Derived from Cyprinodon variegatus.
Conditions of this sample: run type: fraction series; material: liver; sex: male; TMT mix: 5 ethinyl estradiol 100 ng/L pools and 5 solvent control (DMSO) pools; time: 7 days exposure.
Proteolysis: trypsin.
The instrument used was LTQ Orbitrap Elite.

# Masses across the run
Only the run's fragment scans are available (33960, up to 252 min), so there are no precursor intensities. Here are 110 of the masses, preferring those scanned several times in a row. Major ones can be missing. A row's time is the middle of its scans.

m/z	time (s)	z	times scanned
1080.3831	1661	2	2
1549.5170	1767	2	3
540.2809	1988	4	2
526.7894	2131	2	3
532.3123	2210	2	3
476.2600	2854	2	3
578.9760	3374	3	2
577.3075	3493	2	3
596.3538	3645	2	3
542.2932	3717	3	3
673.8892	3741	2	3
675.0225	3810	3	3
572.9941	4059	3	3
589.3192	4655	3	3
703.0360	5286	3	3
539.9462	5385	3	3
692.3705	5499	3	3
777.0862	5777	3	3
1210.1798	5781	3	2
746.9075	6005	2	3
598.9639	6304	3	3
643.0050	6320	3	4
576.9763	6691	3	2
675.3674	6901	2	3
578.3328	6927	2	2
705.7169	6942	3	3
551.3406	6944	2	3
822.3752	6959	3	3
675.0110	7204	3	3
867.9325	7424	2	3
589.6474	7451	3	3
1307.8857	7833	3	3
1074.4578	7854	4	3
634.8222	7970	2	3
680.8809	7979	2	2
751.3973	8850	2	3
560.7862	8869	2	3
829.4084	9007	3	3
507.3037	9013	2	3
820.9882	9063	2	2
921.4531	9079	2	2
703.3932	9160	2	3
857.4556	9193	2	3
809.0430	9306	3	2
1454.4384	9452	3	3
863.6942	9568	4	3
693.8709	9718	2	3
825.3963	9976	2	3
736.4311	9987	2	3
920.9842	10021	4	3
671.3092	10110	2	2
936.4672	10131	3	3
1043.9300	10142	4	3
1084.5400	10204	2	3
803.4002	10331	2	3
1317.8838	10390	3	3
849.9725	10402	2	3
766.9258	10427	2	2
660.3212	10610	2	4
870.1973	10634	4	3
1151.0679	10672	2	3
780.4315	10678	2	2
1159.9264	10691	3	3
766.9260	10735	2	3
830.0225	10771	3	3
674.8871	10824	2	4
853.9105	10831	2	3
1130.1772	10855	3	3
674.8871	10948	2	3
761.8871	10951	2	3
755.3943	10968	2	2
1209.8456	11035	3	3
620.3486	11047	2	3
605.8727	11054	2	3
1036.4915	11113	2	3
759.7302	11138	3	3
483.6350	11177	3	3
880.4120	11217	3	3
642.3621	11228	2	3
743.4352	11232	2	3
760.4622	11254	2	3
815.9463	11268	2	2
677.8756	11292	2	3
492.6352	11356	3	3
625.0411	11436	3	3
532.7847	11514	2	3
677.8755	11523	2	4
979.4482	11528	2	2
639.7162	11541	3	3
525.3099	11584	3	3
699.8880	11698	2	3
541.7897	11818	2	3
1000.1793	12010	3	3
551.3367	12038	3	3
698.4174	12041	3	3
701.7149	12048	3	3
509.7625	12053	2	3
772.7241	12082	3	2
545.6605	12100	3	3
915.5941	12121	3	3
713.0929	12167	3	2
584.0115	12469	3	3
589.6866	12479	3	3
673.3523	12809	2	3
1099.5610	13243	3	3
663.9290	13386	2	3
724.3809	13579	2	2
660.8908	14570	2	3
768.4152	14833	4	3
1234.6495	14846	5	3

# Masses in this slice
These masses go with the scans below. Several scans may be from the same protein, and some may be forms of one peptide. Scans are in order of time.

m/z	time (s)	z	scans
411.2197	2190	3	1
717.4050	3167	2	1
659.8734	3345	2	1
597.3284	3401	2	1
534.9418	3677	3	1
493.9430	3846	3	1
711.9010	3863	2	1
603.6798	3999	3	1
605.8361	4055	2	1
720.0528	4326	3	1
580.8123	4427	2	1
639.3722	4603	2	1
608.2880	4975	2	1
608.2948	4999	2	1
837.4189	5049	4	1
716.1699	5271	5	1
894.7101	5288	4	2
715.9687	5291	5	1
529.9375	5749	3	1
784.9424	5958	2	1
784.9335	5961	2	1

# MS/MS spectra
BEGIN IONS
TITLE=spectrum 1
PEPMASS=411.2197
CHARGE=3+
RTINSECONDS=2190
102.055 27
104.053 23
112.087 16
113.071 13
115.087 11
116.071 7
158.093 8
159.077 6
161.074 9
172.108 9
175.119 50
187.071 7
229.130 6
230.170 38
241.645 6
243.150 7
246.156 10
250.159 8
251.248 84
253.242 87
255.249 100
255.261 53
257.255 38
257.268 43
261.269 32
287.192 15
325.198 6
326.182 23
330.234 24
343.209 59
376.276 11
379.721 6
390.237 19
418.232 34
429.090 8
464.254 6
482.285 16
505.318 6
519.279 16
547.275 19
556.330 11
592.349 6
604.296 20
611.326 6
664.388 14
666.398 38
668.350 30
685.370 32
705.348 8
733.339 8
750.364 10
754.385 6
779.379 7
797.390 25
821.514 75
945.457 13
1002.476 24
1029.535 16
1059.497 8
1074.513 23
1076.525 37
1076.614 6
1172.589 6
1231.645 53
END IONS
Suggested sequence: (tmt)-GMEGERPAR
P(correct): 99%
From: Ribosomal protein S10 (A0A3Q2FWB5)
Ion assignments:
| m/z | ion |
|---|---|
| 175.119 | y1 +R |
| 246.156 | y2 +A |
| 343.209 | y3 +P |
| 172.108 | y3^2 |
| 250.159 | y4^2 +R |
| 685.370 | y6 +GE |
| 945.457 | y8 +ME |
| 287.192 | b1 +(tmt)-G |
| 418.232 | b2 +M |
| 547.275 | b3 +E |
| 604.296 | b4 +G |
| 733.339 | b5 +E |
| 158.093 | y1-17 |
| 229.130 | y2-17 |
| 325.198 | y3-18 |
| 326.182 | y3-17 |
| 482.285 | y4-17 |
| 241.645 | y4-17^2 |
| 611.326 | y5-17 |
| 668.350 | y6-17 |
| 797.390 | y7-17 |
| 390.237 | a2 |
| 519.279 | a3 |
| 705.348 | a5 |
| 1231.645 | prec |
| 102.055 | imm E |
| 104.053 | imm M |
| 112.087 | imm R-17 |
| 230.170 | cleaved tag |

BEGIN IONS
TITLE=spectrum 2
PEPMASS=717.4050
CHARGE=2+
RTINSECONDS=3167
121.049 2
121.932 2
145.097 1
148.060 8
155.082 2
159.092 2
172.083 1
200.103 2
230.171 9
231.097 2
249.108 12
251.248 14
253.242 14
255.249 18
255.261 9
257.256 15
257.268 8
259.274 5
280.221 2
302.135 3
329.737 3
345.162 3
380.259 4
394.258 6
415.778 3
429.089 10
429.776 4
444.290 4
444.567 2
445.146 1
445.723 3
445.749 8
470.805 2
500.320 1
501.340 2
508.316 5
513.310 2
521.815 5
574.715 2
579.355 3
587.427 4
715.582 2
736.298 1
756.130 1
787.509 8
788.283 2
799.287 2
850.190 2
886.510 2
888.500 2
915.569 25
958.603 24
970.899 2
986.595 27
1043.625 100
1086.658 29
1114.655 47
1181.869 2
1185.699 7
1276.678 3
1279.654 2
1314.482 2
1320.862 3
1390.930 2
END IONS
Suggested sequence: (tmt)-K(tmt)AEAGAGAATE
P(correct): 99%
From: Ribosomal protein S10 (A0A3Q2FWB5)
Ion assignments:
| m/z | ion |
|---|---|
| 148.060 | y1 +E |
| 249.108 | y2 +T |
| 587.427 | b1 +(tmt)-K(tmt) |
| 787.509 | b3 +AE |
| 915.569 | b5 +AG |
| 986.595 | b6 +A |
| 1043.625 | b7 +G |
| 1114.655 | b8 +A |
| 1185.699 | b9 +A |
| 231.097 | y2-18 |
| 302.135 | y3-18 |
| 513.310 | b7-18^2 |
| 958.603 | a6 |
| 200.103 | int. AGA |
| 230.171 | cleaved tag |

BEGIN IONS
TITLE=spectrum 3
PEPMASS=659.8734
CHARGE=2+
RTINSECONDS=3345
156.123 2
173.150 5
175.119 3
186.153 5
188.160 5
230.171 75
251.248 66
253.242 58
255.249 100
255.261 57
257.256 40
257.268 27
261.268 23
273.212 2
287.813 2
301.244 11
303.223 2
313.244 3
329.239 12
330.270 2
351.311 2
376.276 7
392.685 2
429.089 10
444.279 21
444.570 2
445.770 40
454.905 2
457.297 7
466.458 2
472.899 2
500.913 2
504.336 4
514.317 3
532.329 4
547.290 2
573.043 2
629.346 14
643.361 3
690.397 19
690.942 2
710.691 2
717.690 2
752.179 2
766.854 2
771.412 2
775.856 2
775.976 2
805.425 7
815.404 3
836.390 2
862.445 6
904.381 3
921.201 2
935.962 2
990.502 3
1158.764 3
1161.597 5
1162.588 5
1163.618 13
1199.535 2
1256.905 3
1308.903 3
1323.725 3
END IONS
Suggested sequence: (tmt)-VQGN(deam)GEQK(tmt)
P(correct): 80%
From: Hexokinase-2 (A0A3Q2C8K0), if the peptide is right
Ion assignments:
| m/z | ion |
|---|---|
| 376.276 | y1 +K(tmt) |
| 504.336 | y2 +Q |
| 690.397 | y4 +GE |
| 805.425 | y5 +N(deam) |
| 862.445 | y6 +G |
| 990.502 | y7 +Q |
| 329.239 | b1 +(tmt)-V |
| 457.297 | b2 +Q |
| 514.317 | b3 +G |
| 629.346 | b4 +N(deam) |
| 815.404 | b6 +GE |
| 301.244 | a1 |
| 230.171 | cleaved tag |

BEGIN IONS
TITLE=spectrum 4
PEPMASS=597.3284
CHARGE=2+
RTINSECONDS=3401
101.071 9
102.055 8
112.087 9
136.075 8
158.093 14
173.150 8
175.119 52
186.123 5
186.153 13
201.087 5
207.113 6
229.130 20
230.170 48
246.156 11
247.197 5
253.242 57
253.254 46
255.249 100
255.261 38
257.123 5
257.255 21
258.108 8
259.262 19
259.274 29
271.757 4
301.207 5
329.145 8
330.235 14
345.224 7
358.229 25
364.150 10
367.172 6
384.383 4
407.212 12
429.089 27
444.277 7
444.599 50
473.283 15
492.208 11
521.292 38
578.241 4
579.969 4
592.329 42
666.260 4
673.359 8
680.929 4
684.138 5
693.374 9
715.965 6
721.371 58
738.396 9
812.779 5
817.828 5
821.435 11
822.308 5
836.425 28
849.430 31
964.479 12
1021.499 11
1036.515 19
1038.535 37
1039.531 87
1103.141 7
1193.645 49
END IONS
Suggested sequence: (tmt)-QYAEQVAR
P(correct): 95%
From: Carboxylic ester hydrolase (A0A3Q2D7P8)
Ion assignments:
| m/z | ion |
|---|---|
| 175.119 | y1 +R |
| 246.156 | y2 +A |
| 345.224 | y3 +V |
| 473.283 | y4 +Q |
| 673.359 | y6 +AE |
| 836.425 | y7 +Y |
| 358.229 | b1 +(tmt)-Q |
| 521.292 | b2 +Y |
| 592.329 | b3 +A |
| 721.371 | b4 +E |
| 849.430 | b5 +Q |
| 158.093 | y1-17 |
| 229.130 | y2-17 |
| 330.235 | a1 |
| 693.374 | a4 |
| 821.435 | a5 |
| 1193.645 | prec |
| 329.145 | int. AEQ |
| 364.150 | int. YAE |
| 492.208 | int. YAEQ |
| 101.071 | imm Q |
| 102.055 | imm E |
| 112.087 | imm R-17 |
| 136.075 | imm Y |
| 230.170 | cleaved tag |

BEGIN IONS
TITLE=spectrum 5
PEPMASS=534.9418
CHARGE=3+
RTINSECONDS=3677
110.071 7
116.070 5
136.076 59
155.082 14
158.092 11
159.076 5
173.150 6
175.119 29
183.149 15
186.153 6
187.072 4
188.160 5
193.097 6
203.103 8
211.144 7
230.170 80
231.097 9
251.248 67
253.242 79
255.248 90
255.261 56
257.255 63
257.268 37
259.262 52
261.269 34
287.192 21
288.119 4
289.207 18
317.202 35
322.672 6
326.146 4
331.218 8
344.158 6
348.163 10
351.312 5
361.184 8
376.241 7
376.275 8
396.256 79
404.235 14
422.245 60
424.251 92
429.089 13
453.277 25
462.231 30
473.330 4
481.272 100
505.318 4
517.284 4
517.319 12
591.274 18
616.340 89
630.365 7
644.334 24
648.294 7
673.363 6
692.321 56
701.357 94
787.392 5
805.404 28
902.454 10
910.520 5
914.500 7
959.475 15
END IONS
Suggested sequence: (tmt)-GHGYGPLTETGER
P(correct): 99%
From: Cytochrome P450 family 27 subfamily A member 1 (A0A3Q2DJ12)
Ion assignments:
| m/z | ion |
|---|---|
| 175.119 | y1 +R |
| 361.184 | y3 +GE |
| 462.231 | y4 +T |
| 591.274 | y5 +E |
| 692.321 | y6 +T |
| 805.404 | y7 +L |
| 902.454 | y8 +P |
| 959.475 | y9 +G |
| 287.192 | b1 +(tmt)-G |
| 424.251 | b2 +H |
| 481.272 | b3 +G |
| 644.334 | b4 +Y |
| 322.672 | b4^2 |
| 701.357 | b5 +G |
| 158.092 | y1-17 |
| 344.158 | y3-17 |
| 787.392 | y7-18 |
| 396.256 | a2 |
| 453.277 | a3 |
| 616.340 | a4 |
| 673.363 | a5 |
| 155.082 | int. GP |
| 159.076 | int. TG |
| 183.149 | int. PL-28 |
| 187.072 | int. GE |
| 203.103 | int. TE-28 |
| 211.144 | int. PL |
| 231.097 | int. TE |
| 288.119 | int. ETG |
| 110.071 | imm H |
| 136.076 | imm Y |
| 230.170 | cleaved tag |

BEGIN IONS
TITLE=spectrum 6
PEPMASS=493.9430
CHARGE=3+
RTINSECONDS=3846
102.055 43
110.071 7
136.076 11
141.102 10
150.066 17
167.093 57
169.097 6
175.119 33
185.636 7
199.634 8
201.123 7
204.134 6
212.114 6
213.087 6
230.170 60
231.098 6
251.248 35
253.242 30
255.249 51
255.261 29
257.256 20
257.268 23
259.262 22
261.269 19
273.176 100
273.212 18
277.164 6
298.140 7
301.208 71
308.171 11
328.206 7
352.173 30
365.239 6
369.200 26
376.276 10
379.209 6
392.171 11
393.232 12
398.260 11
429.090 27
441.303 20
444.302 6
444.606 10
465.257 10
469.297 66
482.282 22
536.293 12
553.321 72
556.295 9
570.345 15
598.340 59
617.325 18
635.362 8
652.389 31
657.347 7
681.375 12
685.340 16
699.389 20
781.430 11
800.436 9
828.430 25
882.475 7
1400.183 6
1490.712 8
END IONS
Suggested sequence: (tmt)-APAETEVAIH(cam)R
P(correct): 90%
From: Small ribosomal subunit protein uS10 (RPS20, A0A3Q2GPC0)
Ion assignments:
| m/z | ion |
|---|---|
| 175.119 | y1 +R |
| 369.200 | y2 +H(cam) |
| 482.282 | y3 +I |
| 553.321 | y4 +A |
| 277.164 | y4^2 |
| 652.389 | y5 +V |
| 781.430 | y6 +E |
| 882.475 | y7 +T |
| 301.208 | b1 +(tmt)-A |
| 398.260 | b2 +P |
| 469.297 | b3 +A |
| 598.340 | b4 +E |
| 699.389 | b5 +T |
| 828.430 | b6 +E |
| 352.173 | y2-17 |
| 465.257 | y3-17 |
| 536.293 | y4-17 |
| 635.362 | y5-17 |
| 681.375 | b5-18 |
| 273.212 | a1 |
| 441.303 | a3 |
| 570.345 | a4 |
| 800.436 | a6 |
| 141.102 | int. PA-28 |
| 169.097 | int. PA |
| 213.087 | int. ET-18 |
| 231.098 | int. ET |
| 298.140 | int. PAE |
| 308.171 | int. IH(cam) |
| 379.209 | int. AIH(cam) |
| 102.055 | imm E |
| 110.071 | imm H |
| 230.170 | cleaved tag |

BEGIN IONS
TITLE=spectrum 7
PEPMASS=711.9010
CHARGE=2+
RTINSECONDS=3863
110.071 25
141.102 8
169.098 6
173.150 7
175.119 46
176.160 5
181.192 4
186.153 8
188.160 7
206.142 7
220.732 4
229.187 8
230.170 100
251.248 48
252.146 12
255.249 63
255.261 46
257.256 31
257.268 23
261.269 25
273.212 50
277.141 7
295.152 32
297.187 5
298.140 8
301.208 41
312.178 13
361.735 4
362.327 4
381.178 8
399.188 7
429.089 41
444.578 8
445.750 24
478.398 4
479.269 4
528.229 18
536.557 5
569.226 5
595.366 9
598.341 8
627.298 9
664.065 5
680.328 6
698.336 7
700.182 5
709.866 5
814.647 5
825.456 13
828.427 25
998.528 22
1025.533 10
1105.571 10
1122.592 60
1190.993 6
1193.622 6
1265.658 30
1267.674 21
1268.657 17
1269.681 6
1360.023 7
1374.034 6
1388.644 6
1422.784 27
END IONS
Relative to scan 6, this peptide measures about 57.02 Da lighter. Shared peaks include scan 6's b1, b4, b6 and y1. Moved by the same mass: that scan's y2 to 312.178, y5 to 595.366, y7 to 825.456.
Suggested sequence: (tmt)-APAETEVAIHR
P(correct): 99%
From: Small ribosomal subunit protein uS10 (RPS20, A0A3Q2GPC0)
Ion assignments:
| m/z | ion |
|---|---|
| 175.119 | y1 +R |
| 312.178 | y2 +H |
| 595.366 | y5 +VAI |
| 825.456 | y7 +TE |
| 1025.533 | y9 +AE |
| 1122.592 | y10 +P |
| 301.208 | b1 +(tmt)-A |
| 598.341 | b4 +PAE |
| 828.427 | b6 +TE |
| 998.528 | b8 +VA |
| 295.152 | y2-17 |
| 479.269 | y4-17 |
| 1105.571 | y10-17 |
| 273.212 | a1 |
| 1422.784 | prec |
| 298.140 | int. PAE |
| 399.188 | int. PAET |
| 528.229 | int. PAETE |
| 627.298 | int. PAETEV |
| 110.071 | imm H |
| 230.170 | cleaved tag |

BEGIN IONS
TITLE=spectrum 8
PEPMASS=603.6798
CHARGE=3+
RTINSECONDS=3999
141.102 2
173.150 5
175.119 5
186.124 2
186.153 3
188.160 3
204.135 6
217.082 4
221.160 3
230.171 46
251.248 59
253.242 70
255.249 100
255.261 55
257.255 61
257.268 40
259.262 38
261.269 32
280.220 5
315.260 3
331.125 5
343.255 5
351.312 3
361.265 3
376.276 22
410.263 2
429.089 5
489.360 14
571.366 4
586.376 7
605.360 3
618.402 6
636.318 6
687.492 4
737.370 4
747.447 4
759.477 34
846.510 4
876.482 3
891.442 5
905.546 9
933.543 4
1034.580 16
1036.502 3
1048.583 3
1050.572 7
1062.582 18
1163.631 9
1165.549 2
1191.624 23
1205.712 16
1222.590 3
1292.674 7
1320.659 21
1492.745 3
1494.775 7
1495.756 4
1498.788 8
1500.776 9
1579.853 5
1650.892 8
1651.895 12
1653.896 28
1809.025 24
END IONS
Suggested sequence: (tmt)-K(tmt)GDSSEEELK(tmt)
P(correct): 99%
From: 60S ribosomal protein L13 (A0A3Q2DCX1)
Ion assignments:
| m/z | ion |
|---|---|
| 376.276 | y1 +K(tmt) |
| 489.360 | y2 +L |
| 618.402 | y3 +E |
| 747.447 | y4 +E |
| 876.482 | y5 +E |
| 1222.590 | y9 |
| 759.477 | b3 +(tmt)-K(tmt)GD |
| 846.510 | b4 +S |
| 933.543 | b5 +S |
| 1062.582 | b6 +E |
| 1191.624 | b7 +E |
| 1320.659 | b8 +E |
| 905.546 | a5 |
| 1163.631 | a7 |
| 1292.674 | a8 |
| 1809.025 | prec |
| 230.171 | cleaved tag |

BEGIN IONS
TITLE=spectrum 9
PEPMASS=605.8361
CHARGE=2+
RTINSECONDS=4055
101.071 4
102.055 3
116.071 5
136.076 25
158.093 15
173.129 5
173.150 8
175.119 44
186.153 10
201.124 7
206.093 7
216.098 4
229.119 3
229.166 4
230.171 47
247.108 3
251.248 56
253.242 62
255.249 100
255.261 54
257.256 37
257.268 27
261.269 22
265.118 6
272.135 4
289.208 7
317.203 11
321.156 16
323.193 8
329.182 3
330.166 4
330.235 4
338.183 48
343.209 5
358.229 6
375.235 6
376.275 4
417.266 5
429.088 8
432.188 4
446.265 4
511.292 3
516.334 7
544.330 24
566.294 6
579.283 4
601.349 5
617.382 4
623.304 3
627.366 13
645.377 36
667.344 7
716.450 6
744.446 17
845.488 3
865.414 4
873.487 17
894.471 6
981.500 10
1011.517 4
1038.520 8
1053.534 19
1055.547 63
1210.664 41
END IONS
Suggested sequence: (tmt)-SQVTVEYR
P(correct): 99%
From: S-adenosylmethionine synthase (A0A3Q2DDT7)
Ion assignments:
| m/z | ion |
|---|---|
| 175.119 | y1 +R |
| 338.183 | y2 +Y |
| 566.294 | y4 +VE |
| 667.344 | y5 +T |
| 894.471 | y7 +QV |
| 317.203 | b1 +(tmt)-S |
| 544.330 | b3 +QV |
| 645.377 | b4 +T |
| 744.446 | b5 +V |
| 873.487 | b6 +E |
| 158.093 | y1-17 |
| 321.156 | y2-17 |
| 627.366 | b4-18 |
| 289.208 | a1 |
| 417.266 | a2 |
| 516.334 | a3 |
| 617.382 | a4 |
| 716.450 | a5 |
| 845.488 | a6 |
| 1210.664 | prec |
| 329.182 | int. QVT |
| 330.166 | int. TVE |
| 101.071 | imm Q |
| 102.055 | imm E |
| 136.076 | imm Y |
| 230.171 | cleaved tag |

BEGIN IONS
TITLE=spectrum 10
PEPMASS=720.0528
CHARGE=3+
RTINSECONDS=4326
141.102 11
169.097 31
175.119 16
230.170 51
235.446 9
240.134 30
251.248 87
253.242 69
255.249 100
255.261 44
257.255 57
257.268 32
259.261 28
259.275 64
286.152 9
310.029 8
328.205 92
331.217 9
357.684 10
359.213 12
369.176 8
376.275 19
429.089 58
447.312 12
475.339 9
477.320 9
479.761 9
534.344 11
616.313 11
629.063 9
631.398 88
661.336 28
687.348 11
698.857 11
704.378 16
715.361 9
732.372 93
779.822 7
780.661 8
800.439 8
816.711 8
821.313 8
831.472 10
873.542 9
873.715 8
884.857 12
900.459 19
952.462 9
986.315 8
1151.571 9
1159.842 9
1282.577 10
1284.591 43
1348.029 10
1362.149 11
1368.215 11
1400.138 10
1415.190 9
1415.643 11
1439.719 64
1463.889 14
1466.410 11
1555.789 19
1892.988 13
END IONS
Suggested sequence: (tmt)-EAGSSAPAATSPAAEPSAK(tmt)
P(correct): 99%
From: Adenosylhomocysteinase like 2b (A0A3Q2FSZ7)
Ion assignments:
| m/z | ion |
|---|---|
| 376.275 | y1 +K(tmt) |
| 447.312 | y2 +A |
| 534.344 | y3 +S |
| 631.398 | y4 +P |
| 831.472 | y6 +AE |
| 359.213 | b1 +(tmt)-E |
| 661.336 | b5 |
| 732.372 | b6 +A |
| 900.459 | b8 +PA |
| 331.217 | a1 |
| 704.378 | a6 |
| 230.170 | cleaved tag |

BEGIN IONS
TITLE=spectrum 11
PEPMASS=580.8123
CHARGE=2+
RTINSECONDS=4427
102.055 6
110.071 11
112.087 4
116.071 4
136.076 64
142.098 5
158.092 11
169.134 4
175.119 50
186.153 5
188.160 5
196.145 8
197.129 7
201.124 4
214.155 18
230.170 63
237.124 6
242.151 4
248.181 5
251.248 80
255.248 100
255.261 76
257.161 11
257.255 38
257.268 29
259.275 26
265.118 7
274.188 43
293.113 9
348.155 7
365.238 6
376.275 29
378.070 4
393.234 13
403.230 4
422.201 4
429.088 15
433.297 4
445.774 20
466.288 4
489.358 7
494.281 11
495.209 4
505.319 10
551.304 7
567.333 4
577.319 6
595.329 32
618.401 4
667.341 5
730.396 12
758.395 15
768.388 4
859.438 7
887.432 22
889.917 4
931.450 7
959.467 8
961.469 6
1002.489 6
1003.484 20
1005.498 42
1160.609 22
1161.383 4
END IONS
Suggested sequence: (tmt)-YTTYEVR
P(correct): 98%
From: Sorting nexin 12 (A0A3Q2GKF3)
Ion assignments:
| m/z | ion |
|---|---|
| 175.119 | y1 +R |
| 274.188 | y2 +V |
| 403.230 | y3 +E |
| 667.341 | y5 +TY |
| 768.388 | y6 +T |
| 393.234 | b1 +(tmt)-Y |
| 494.281 | b2 +T |
| 595.329 | b3 +T |
| 758.395 | b4 +Y |
| 887.432 | b5 +E |
| 158.092 | y1-17 |
| 257.161 | y2-17 |
| 577.319 | b3-18 |
| 365.238 | a1 |
| 466.288 | a2 |
| 567.333 | a3 |
| 730.396 | a4 |
| 859.438 | a5 |
| 1160.609 | prec |
| 495.209 | int. TTYE |
| 102.055 | imm E |
| 112.087 | imm R-17 |
| 136.076 | imm Y |
| 230.170 | cleaved tag |

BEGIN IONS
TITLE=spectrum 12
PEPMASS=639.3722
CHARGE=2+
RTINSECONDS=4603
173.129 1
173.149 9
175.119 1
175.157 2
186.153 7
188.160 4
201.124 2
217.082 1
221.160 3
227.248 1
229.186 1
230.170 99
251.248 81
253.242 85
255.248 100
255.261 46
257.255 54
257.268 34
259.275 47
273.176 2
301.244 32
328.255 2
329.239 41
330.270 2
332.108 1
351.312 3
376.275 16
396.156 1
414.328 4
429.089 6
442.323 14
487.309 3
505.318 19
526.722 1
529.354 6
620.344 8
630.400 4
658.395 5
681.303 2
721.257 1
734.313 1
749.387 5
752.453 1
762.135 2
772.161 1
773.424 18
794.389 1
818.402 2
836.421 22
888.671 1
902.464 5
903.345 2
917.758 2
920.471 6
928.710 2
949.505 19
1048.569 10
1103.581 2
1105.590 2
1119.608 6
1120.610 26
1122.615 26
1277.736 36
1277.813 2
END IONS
Suggested sequence: (tmt)-VISEDEK(tmt)
P(correct): 65%
Next best: (tmt)-VLSEDEK(tmt), probability 30%
From: 60S ribosomal protein L13 (A0A3Q2DCX1)
Ion assignments, assuming the first:
| m/z | ion |
|---|---|
| 376.275 | y1 +K(tmt) |
| 505.318 | y2 +E |
| 620.344 | y3 +D |
| 749.387 | y4 +E |
| 836.421 | y5 +S |
| 949.505 | y6 +I |
| 329.239 | b1 +(tmt)-V |
| 442.323 | b2 +I |
| 529.354 | b3 +S |
| 658.395 | b4 +E |
| 773.424 | b5 +D |
| 902.464 | b6 +E |
| 487.309 | y2-18 |
| 818.402 | y5-18 |
| 301.244 | a1 |
| 414.328 | a2 |
| 630.400 | a4 |
| 1277.736 | prec |
| 332.108 | int. SED |
| 230.170 | cleaved tag |

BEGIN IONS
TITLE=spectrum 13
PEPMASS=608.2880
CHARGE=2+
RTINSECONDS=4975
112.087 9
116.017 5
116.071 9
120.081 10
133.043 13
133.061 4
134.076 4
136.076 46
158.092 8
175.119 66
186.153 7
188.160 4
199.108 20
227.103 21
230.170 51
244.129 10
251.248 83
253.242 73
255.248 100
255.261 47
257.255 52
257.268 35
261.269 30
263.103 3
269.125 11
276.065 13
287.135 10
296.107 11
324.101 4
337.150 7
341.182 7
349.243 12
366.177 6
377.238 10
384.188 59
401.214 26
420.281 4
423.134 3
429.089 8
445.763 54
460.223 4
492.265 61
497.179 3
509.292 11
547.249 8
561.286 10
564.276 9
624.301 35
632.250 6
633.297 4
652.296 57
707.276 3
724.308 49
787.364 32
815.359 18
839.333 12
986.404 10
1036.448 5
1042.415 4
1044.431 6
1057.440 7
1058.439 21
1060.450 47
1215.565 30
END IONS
Suggested sequence: (tmt)-FDC(cam)YPER
P(correct): 99%
From: Alpha glucosidase 2 (A0A3Q2D1K1)
Ion assignments:
| m/z | ion |
|---|---|
| 175.119 | y1 +R |
| 401.214 | y3 +PE |
| 564.276 | y4 +Y |
| 724.308 | y5 +C(cam) |
| 839.333 | y6 +D |
| 377.238 | b1 +(tmt)-F |
| 492.265 | b2 +D |
| 652.296 | b3 +C(cam) |
| 815.359 | b4 +Y |
| 158.092 | y1-17 |
| 287.135 | y2-17 |
| 384.188 | y3-17 |
| 547.249 | y4-17 |
| 707.276 | y5-17 |
| 349.243 | a1 |
| 624.301 | a3 |
| 787.364 | a4 |
| 1215.565 | prec |
| 112.087 | imm R-17 |
| 120.081 | imm F |
| 133.043 | imm C(cam) |
| 136.076 | imm Y |
| 230.170 | cleaved tag |

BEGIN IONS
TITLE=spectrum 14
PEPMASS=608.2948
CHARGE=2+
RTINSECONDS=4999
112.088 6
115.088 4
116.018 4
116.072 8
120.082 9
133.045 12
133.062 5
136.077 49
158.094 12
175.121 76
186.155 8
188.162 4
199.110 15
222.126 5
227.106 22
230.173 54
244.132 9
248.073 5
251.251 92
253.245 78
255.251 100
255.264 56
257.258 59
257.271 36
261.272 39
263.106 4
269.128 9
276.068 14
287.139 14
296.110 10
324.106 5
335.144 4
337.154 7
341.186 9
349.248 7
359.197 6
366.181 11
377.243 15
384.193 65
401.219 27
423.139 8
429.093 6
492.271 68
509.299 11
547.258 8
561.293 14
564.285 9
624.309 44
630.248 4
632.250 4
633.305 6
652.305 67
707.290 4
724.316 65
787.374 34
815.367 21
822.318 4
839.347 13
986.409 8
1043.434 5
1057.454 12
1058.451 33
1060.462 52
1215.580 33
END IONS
The same precursor as scan 13 and at about the same time. Shared peaks include that scan's b2, b3, b4, y1, y3, y4, y5 and y6.
Suggested sequence: (tmt)-FDC(cam)YPER
P(correct): 90%
From: Alpha glucosidase 2 (A0A3Q2D1K1)
Ion assignments:
| m/z | ion |
|---|---|
| 175.121 | y1 +R |
| 401.219 | y3 +PE |
| 564.285 | y4 +Y |
| 724.316 | y5 +C(cam) |
| 839.347 | y6 +D |
| 377.243 | b1 +(tmt)-F |
| 492.271 | b2 +D |
| 652.305 | b3 +C(cam) |
| 815.367 | b4 +Y |
| 158.094 | y1-17 |
| 287.139 | y2-17 |
| 384.193 | y3-17 |
| 547.258 | y4-17 |
| 707.290 | y5-17 |
| 822.318 | y6-17 |
| 349.248 | a1 |
| 624.309 | a3 |
| 787.374 | a4 |
| 1215.580 | prec |
| 112.088 | imm R-17 |
| 120.082 | imm F |
| 133.045 | imm C(cam) |
| 136.077 | imm Y |
| 230.173 | cleaved tag |

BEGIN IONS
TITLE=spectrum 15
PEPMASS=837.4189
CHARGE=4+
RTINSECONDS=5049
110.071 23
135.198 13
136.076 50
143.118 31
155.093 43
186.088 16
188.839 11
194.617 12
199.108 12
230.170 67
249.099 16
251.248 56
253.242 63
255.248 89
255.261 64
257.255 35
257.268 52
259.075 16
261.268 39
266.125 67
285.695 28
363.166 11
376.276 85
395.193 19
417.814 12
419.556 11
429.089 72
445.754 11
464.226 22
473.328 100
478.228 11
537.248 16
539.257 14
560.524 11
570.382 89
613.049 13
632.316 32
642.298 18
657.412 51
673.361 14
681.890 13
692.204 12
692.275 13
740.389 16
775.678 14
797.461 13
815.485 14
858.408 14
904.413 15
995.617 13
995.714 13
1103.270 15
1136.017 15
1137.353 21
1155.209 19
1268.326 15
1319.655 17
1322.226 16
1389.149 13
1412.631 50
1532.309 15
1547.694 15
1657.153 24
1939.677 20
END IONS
Suggested sequence: HQPTPAPEPPQK(tmt)DDDEEEYVSASPPK(tmt)
P(correct): 90%
From: Death-associated protein (A0A3Q2CCU6)
Ion assignments:
| m/z | ion |
|---|---|
| 376.276 | y1 +K(tmt) |
| 473.328 | y2 +P |
| 570.382 | y3 +P |
| 285.695 | y3^2 |
| 657.412 | y4 +S |
| 815.485 | y6 +SA |
| 266.125 | b2 +HQ |
| 464.226 | b4 +PT |
| 632.316 | b6 +PA |
| 858.408 | b8 +PE |
| 1389.149 | b23^2 |
| 249.099 | b2-17 |
| 395.193 | int. PAPE |
| 110.071 | imm H |
| 136.076 | imm Y |
| 230.170 | cleaved tag |

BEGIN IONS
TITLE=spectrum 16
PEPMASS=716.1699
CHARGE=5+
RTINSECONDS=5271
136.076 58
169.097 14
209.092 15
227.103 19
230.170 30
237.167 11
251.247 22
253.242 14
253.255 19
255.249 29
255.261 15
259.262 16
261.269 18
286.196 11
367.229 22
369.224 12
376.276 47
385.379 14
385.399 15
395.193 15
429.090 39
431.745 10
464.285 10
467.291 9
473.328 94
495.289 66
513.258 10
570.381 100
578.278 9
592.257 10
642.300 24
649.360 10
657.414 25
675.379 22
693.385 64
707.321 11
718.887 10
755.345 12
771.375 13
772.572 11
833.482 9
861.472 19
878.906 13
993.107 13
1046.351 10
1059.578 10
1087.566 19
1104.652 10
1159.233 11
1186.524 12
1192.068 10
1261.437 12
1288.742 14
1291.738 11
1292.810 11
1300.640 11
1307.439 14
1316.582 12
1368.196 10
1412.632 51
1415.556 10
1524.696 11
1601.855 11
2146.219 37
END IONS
Suggested sequence: (tmt)-HQPTPAPEPPQK(tmt)DDDEEEYVSASPPK(tmt) picked at isotope +1
P(correct): 90%
From: Death-associated protein (A0A3Q2CCU6)
Ion assignments:
| m/z | ion |
|---|---|
| 376.276 | y1 +K(tmt) |
| 473.328 | y2 +P |
| 237.167 | y2^2 |
| 570.381 | y3 +P |
| 657.414 | y4 +S |
| 367.229 | b1 +(tmt)-H |
| 495.289 | b2 +Q |
| 693.385 | b4 +PT |
| 861.472 | b6 +PA |
| 1087.566 | b8 +PE |
| 1300.640 | y19-18^2 |
| 675.379 | b4-18 |
| 467.291 | a2 |
| 833.482 | a6 |
| 1059.578 | a8 |
| 169.097 | int. PA |
| 209.092 | int. PE-18 |
| 227.103 | int. PE |
| 395.193 | int. PAPE |
| 136.076 | imm Y |
| 230.170 | cleaved tag |

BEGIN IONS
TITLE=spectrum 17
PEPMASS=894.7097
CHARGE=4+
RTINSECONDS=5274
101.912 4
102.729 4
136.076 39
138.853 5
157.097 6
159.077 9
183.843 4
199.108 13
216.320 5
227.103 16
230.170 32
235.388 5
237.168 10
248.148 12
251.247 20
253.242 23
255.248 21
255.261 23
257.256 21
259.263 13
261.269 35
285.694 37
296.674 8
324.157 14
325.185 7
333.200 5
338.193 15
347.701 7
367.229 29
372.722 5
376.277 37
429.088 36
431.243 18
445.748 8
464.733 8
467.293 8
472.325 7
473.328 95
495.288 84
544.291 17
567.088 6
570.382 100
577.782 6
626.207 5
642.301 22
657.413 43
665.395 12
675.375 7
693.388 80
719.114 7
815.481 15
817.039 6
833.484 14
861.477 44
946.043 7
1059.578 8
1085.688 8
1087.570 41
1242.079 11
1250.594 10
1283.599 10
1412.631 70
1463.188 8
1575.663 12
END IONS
Relative to scan 15, this peptide measures about 229.16 Da heavier. Recurring here: that scan's y1, y2, y3, y3^2, y4 and y6. Moved by the same mass: that scan's b2 to 495.288, b4 to 693.388, b6 to 861.477, b8 to 1087.570.
Suggested sequence: (tmt)-HQPTPAPEPPQK(tmt)DDDEEEYVSASPPK(tmt)
P(correct): 90%
From: Death-associated protein (A0A3Q2CCU6)
Ion assignments:
| m/z | ion |
|---|---|
| 376.277 | y1 +K(tmt) |
| 473.328 | y2 +P |
| 237.168 | y2^2 |
| 570.382 | y3 +P |
| 285.694 | y3^2 |
| 657.413 | y4 +S |
| 815.481 | y6 +SA |
| 367.229 | b1 +(tmt)-H |
| 495.288 | b2 +Q |
| 248.148 | b2^2 |
| 296.674 | b3^2 +P |
| 693.388 | b4 +T |
| 861.477 | b6 +PA |
| 431.243 | b6^2 |
| 1087.570 | b8 +PE |
| 544.291 | b8^2 |
| 675.375 | b4-18 |
| 338.193 | b4-18^2 |
| 467.293 | a2 |
| 665.395 | a4 |
| 833.484 | a6 |
| 1059.578 | a8 |
| 159.077 | int. SA |
| 199.108 | int. PT |
| 227.103 | int. PE |
| 324.157 | int. PEP |
| 136.076 | imm Y |
| 230.170 | cleaved tag |

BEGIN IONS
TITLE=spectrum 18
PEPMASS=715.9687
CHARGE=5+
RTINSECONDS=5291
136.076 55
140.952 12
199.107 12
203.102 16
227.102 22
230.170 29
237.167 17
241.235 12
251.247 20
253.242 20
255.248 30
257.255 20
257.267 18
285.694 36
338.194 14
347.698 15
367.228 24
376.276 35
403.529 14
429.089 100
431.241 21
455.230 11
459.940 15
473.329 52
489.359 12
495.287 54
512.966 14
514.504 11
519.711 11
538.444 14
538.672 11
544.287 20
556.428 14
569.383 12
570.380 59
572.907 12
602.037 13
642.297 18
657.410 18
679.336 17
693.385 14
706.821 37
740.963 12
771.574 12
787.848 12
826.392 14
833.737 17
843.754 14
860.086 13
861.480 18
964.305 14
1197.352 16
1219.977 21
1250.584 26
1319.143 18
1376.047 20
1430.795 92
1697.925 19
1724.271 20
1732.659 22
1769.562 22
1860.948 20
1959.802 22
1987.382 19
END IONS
Same neutral mass as scan 17, in a different charge state and at about the same time. Shared peaks include scan 17's b6^2, b8^2, y1, y2, y2^2, y3, y3^2 and y4.
Suggested sequence: (tmt)-HQPTPAPEPPQK(tmt)DDDEEEYVSASPPK(tmt)
P(correct): 90%
From: Death-associated protein (A0A3Q2CCU6)
Ion assignments:
| m/z | ion |
|---|---|
| 376.276 | y1 +K(tmt) |
| 473.329 | y2 +P |
| 237.167 | y2^2 |
| 570.380 | y3 +P |
| 285.694 | y3^2 |
| 657.410 | y4 +S |
| 367.228 | b1 +(tmt)-H |
| 495.287 | b2 +Q |
| 693.385 | b4 +PT |
| 861.480 | b6 +PA |
| 431.241 | b6^2 |
| 544.287 | b8^2 +PE |
| 833.737 | b18^3 |
| 338.194 | b4-18^2 |
| 136.076 | imm Y |
| 230.170 | cleaved tag |

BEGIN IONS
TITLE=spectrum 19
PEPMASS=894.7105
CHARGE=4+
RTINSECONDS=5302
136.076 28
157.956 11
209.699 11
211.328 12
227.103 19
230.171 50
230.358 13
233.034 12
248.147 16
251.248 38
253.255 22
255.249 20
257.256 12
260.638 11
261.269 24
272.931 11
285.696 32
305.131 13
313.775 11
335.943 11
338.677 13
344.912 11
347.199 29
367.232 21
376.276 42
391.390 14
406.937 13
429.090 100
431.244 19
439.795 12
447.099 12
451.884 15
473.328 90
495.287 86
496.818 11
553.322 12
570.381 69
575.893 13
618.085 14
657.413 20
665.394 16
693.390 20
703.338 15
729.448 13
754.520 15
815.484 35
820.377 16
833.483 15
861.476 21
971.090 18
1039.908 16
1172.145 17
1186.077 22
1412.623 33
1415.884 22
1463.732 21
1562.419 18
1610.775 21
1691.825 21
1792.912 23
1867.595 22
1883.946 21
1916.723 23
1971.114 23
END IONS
Same precursor as scan 17 and at about the same time. Shared peaks include scan 17's b6, b6^2, y1, y2, y3, y3^2, y4 and y6.
Suggested sequence: (tmt)-HQPTPAPEPPQK(tmt)DDDEEEYVSASPPK(tmt)
P(correct): 90%
From: Death-associated protein (A0A3Q2CCU6)
Ion assignments:
| m/z | ion |
|---|---|
| 376.276 | y1 +K(tmt) |
| 473.328 | y2 +P |
| 570.381 | y3 +P |
| 285.696 | y3^2 |
| 657.413 | y4 +S |
| 815.484 | y6 +SA |
| 367.232 | b1 +(tmt)-H |
| 495.287 | b2 +Q |
| 248.147 | b2^2 |
| 693.390 | b4 +PT |
| 347.199 | b4^2 |
| 861.476 | b6 +PA |
| 431.244 | b6^2 |
| 665.394 | a4 |
| 833.483 | a6 |
| 136.076 | imm Y |
| 230.171 | cleaved tag |

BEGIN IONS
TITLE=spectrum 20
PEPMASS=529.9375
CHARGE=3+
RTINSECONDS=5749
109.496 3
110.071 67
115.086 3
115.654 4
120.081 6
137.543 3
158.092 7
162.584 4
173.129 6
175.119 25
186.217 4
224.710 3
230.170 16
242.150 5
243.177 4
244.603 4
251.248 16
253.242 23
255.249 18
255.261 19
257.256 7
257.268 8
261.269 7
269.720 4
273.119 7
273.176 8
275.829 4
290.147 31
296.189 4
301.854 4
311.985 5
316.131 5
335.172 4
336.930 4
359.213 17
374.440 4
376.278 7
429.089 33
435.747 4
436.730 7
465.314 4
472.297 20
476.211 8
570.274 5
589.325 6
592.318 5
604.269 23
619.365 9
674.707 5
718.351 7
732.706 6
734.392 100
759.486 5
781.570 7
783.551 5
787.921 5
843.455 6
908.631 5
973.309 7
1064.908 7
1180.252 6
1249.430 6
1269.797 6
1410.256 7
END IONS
Suggested sequence: (tmt)-ELFDHIQADDR
P(correct): 99%
From: Terpene cyclase/mutase family member (A0A3Q2GRI9)
Ion assignments:
| m/z | ion |
|---|---|
| 175.119 | y1 +R |
| 290.147 | y2 +D |
| 476.211 | y4 +AD |
| 604.269 | y5 +Q |
| 359.213 | b1 +(tmt)-E |
| 472.297 | b2 +L |
| 619.365 | b3 +F |
| 734.392 | b4 +D |
| 592.318 | b8^2 |
| 158.092 | y1-17 |
| 273.119 | y2-17 |
| 242.150 | int. IQ |
| 110.071 | imm H |
| 120.081 | imm F |
| 230.170 | cleaved tag |

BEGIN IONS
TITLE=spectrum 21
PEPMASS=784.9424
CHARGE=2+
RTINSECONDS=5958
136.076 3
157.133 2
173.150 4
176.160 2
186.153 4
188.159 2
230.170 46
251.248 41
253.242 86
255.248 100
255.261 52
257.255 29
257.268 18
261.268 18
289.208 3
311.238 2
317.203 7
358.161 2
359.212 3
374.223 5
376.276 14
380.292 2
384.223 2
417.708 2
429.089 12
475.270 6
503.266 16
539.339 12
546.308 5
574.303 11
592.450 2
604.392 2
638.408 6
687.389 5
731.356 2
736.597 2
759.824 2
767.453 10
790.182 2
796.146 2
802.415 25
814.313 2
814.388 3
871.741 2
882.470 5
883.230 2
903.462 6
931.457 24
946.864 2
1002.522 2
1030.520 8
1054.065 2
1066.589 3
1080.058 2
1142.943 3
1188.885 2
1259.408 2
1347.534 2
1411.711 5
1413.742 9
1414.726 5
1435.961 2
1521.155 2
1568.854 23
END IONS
Suggested sequence: (tmt)-SGEALDEVYK(tmt)
P(correct): 90%
From: Carotenoid-cleaving dioxygenase, mitochondrial (A0A3Q2DIA0)
Ion assignments:
| m/z | ion |
|---|---|
| 376.276 | y1 +K(tmt) |
| 539.339 | y2 +Y |
| 638.408 | y3 +V |
| 767.453 | y4 +E |
| 882.470 | y5 +D |
| 1066.589 | y7 +AL |
| 317.203 | b1 +(tmt)-S |
| 374.223 | b2 +G |
| 503.266 | b3 +E |
| 574.303 | b4 +A |
| 687.389 | b5 +L |
| 802.415 | b6 +D |
| 931.457 | b7 +E |
| 1030.520 | b8 +V |
| 289.208 | a1 |
| 475.270 | a3 |
| 546.308 | a4 |
| 903.462 | a7 |
| 1568.854 | prec |
| 358.161 | int. LDE |
| 136.076 | imm Y |
| 230.170 | cleaved tag |

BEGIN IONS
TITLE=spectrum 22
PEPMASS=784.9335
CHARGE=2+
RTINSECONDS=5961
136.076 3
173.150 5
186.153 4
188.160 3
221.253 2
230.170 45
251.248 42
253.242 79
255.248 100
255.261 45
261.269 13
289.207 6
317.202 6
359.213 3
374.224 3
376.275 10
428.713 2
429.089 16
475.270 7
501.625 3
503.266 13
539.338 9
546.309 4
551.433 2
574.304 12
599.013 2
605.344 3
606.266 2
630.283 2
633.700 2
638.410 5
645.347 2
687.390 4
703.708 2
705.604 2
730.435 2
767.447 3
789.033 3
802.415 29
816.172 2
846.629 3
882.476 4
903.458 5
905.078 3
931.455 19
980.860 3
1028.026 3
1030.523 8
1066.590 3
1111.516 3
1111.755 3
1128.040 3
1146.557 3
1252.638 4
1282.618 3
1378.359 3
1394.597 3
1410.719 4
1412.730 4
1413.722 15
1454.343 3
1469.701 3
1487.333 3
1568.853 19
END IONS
The same precursor as scan 21 and at about the same time. Shared peaks include scan 21's b7, b8, y1, y2, y3, y4, y5 and y7.
Suggested sequence: (tmt)-SGEALDEVYK(tmt)
P(correct): 99%
From: Carotenoid-cleaving dioxygenase, mitochondrial (A0A3Q2DIA0)
Ion assignments:
| m/z | ion |
|---|---|
| 376.275 | y1 +K(tmt) |
| 539.338 | y2 +Y |
| 638.410 | y3 +V |
| 767.447 | y4 +E |
| 882.476 | y5 +D |
| 1066.590 | y7 +AL |
| 317.202 | b1 +(tmt)-S |
| 374.224 | b2 +G |
| 503.266 | b3 +E |
| 574.304 | b4 +A |
| 687.390 | b5 +L |
| 802.415 | b6 +D |
| 931.455 | b7 +E |
| 1030.523 | b8 +V |
| 289.207 | a1 |
| 475.270 | a3 |
| 546.309 | a4 |
| 903.458 | a7 |
| 1568.853 | prec |
| 136.076 | imm Y |
| 230.170 | cleaved tag |

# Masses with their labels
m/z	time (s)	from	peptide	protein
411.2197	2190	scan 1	(tmt)-GMEGERPAR	Ribosomal protein S10 (A0A3Q2FWB5)
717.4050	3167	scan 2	(tmt)-K(tmt)AEAGAGAATE	Ribosomal protein S10 (A0A3Q2FWB5)
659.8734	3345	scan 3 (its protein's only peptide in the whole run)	(tmt)-VQGN(deam)GEQK(tmt) (uncertain)	Hexokinase-2 (A0A3Q2C8K0), if the peptide is right (rests on one peptide)
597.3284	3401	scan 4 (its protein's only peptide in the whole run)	(tmt)-QYAEQVAR	Carboxylic ester hydrolase (A0A3Q2D7P8) (rests on one peptide)
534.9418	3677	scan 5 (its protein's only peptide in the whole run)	(tmt)-GHGYGPLTETGER	Cytochrome P450 family 27 subfamily A member 1 (A0A3Q2DJ12) (rests on one peptide)
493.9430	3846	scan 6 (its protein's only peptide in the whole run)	(tmt)-APAETEVAIH(cam)R	RPS20 (rests on one peptide)
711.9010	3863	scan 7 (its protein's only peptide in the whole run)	(tmt)-APAETEVAIHR	RPS20 (rests on one peptide)
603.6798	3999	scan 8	(tmt)-K(tmt)GDSSEEELK(tmt)	60S ribosomal protein L13 (A0A3Q2DCX1)
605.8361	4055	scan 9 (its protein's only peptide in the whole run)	(tmt)-SQVTVEYR	S-adenosylmethionine synthase (A0A3Q2DDT7) (rests on one peptide)
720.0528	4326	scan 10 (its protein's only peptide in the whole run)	(tmt)-EAGSSAPAATSPAAEPSAK(tmt)	Adenosylhomocysteinase like 2b (A0A3Q2FSZ7) (rests on one peptide)
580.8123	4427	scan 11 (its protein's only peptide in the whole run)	(tmt)-YTTYEVR	Sorting nexin 12 (A0A3Q2GKF3) (rests on one peptide)
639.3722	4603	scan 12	(tmt)-VISEDEK(tmt) (I or L uncertain)	60S ribosomal protein L13 (A0A3Q2DCX1)
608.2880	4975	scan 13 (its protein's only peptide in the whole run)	(tmt)-FDC(cam)YPER	Alpha glucosidase 2 (A0A3Q2D1K1) (rests on one peptide)
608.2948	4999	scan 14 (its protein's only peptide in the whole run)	(tmt)-FDC(cam)YPER	Alpha glucosidase 2 (A0A3Q2D1K1) (rests on one peptide)
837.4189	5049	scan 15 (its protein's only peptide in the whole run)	HQPTPAPEPPQK(tmt)DDDEEEYVSASPPK(tmt)	Death-associated protein (A0A3Q2CCU6) (rests on one peptide)
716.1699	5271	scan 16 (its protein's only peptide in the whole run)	(tmt)-HQPTPAPEPPQK(tmt)DDDEEEYVSASPPK(tmt) picked at isotope +1	Death-associated protein (A0A3Q2CCU6) (rests on one peptide)
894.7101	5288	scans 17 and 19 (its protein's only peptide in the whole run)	(tmt)-HQPTPAPEPPQK(tmt)DDDEEEYVSASPPK(tmt)	Death-associated protein (A0A3Q2CCU6) (rests on one peptide)
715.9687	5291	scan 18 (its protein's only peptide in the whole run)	(tmt)-HQPTPAPEPPQK(tmt)DDDEEEYVSASPPK(tmt)	Death-associated protein (A0A3Q2CCU6) (rests on one peptide)
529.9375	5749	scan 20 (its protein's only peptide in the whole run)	(tmt)-ELFDHIQADDR	Terpene cyclase/mutase family member (A0A3Q2GRI9) (rests on one peptide)
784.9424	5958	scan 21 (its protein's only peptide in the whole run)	(tmt)-SGEALDEVYK(tmt)	Carotenoid-cleaving dioxygenase, mitochondrial (A0A3Q2DIA0) (rests on one peptide)
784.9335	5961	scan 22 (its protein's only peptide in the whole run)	(tmt)-SGEALDEVYK(tmt)	Carotenoid-cleaving dioxygenase, mitochondrial (A0A3Q2DIA0) (rests on one peptide)

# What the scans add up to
- Scans 1 and 2: 2 peptides of Ribosomal protein S10 (A0A3Q2FWB5). These scans cover residues 109-117 and 140-150 of its 166 residues.
- Scans 8 and 12: 2 peptides of 60S ribosomal protein L13 (A0A3Q2DCX1). These scans cover residues 136-145 and 168-174 of its 211 residues.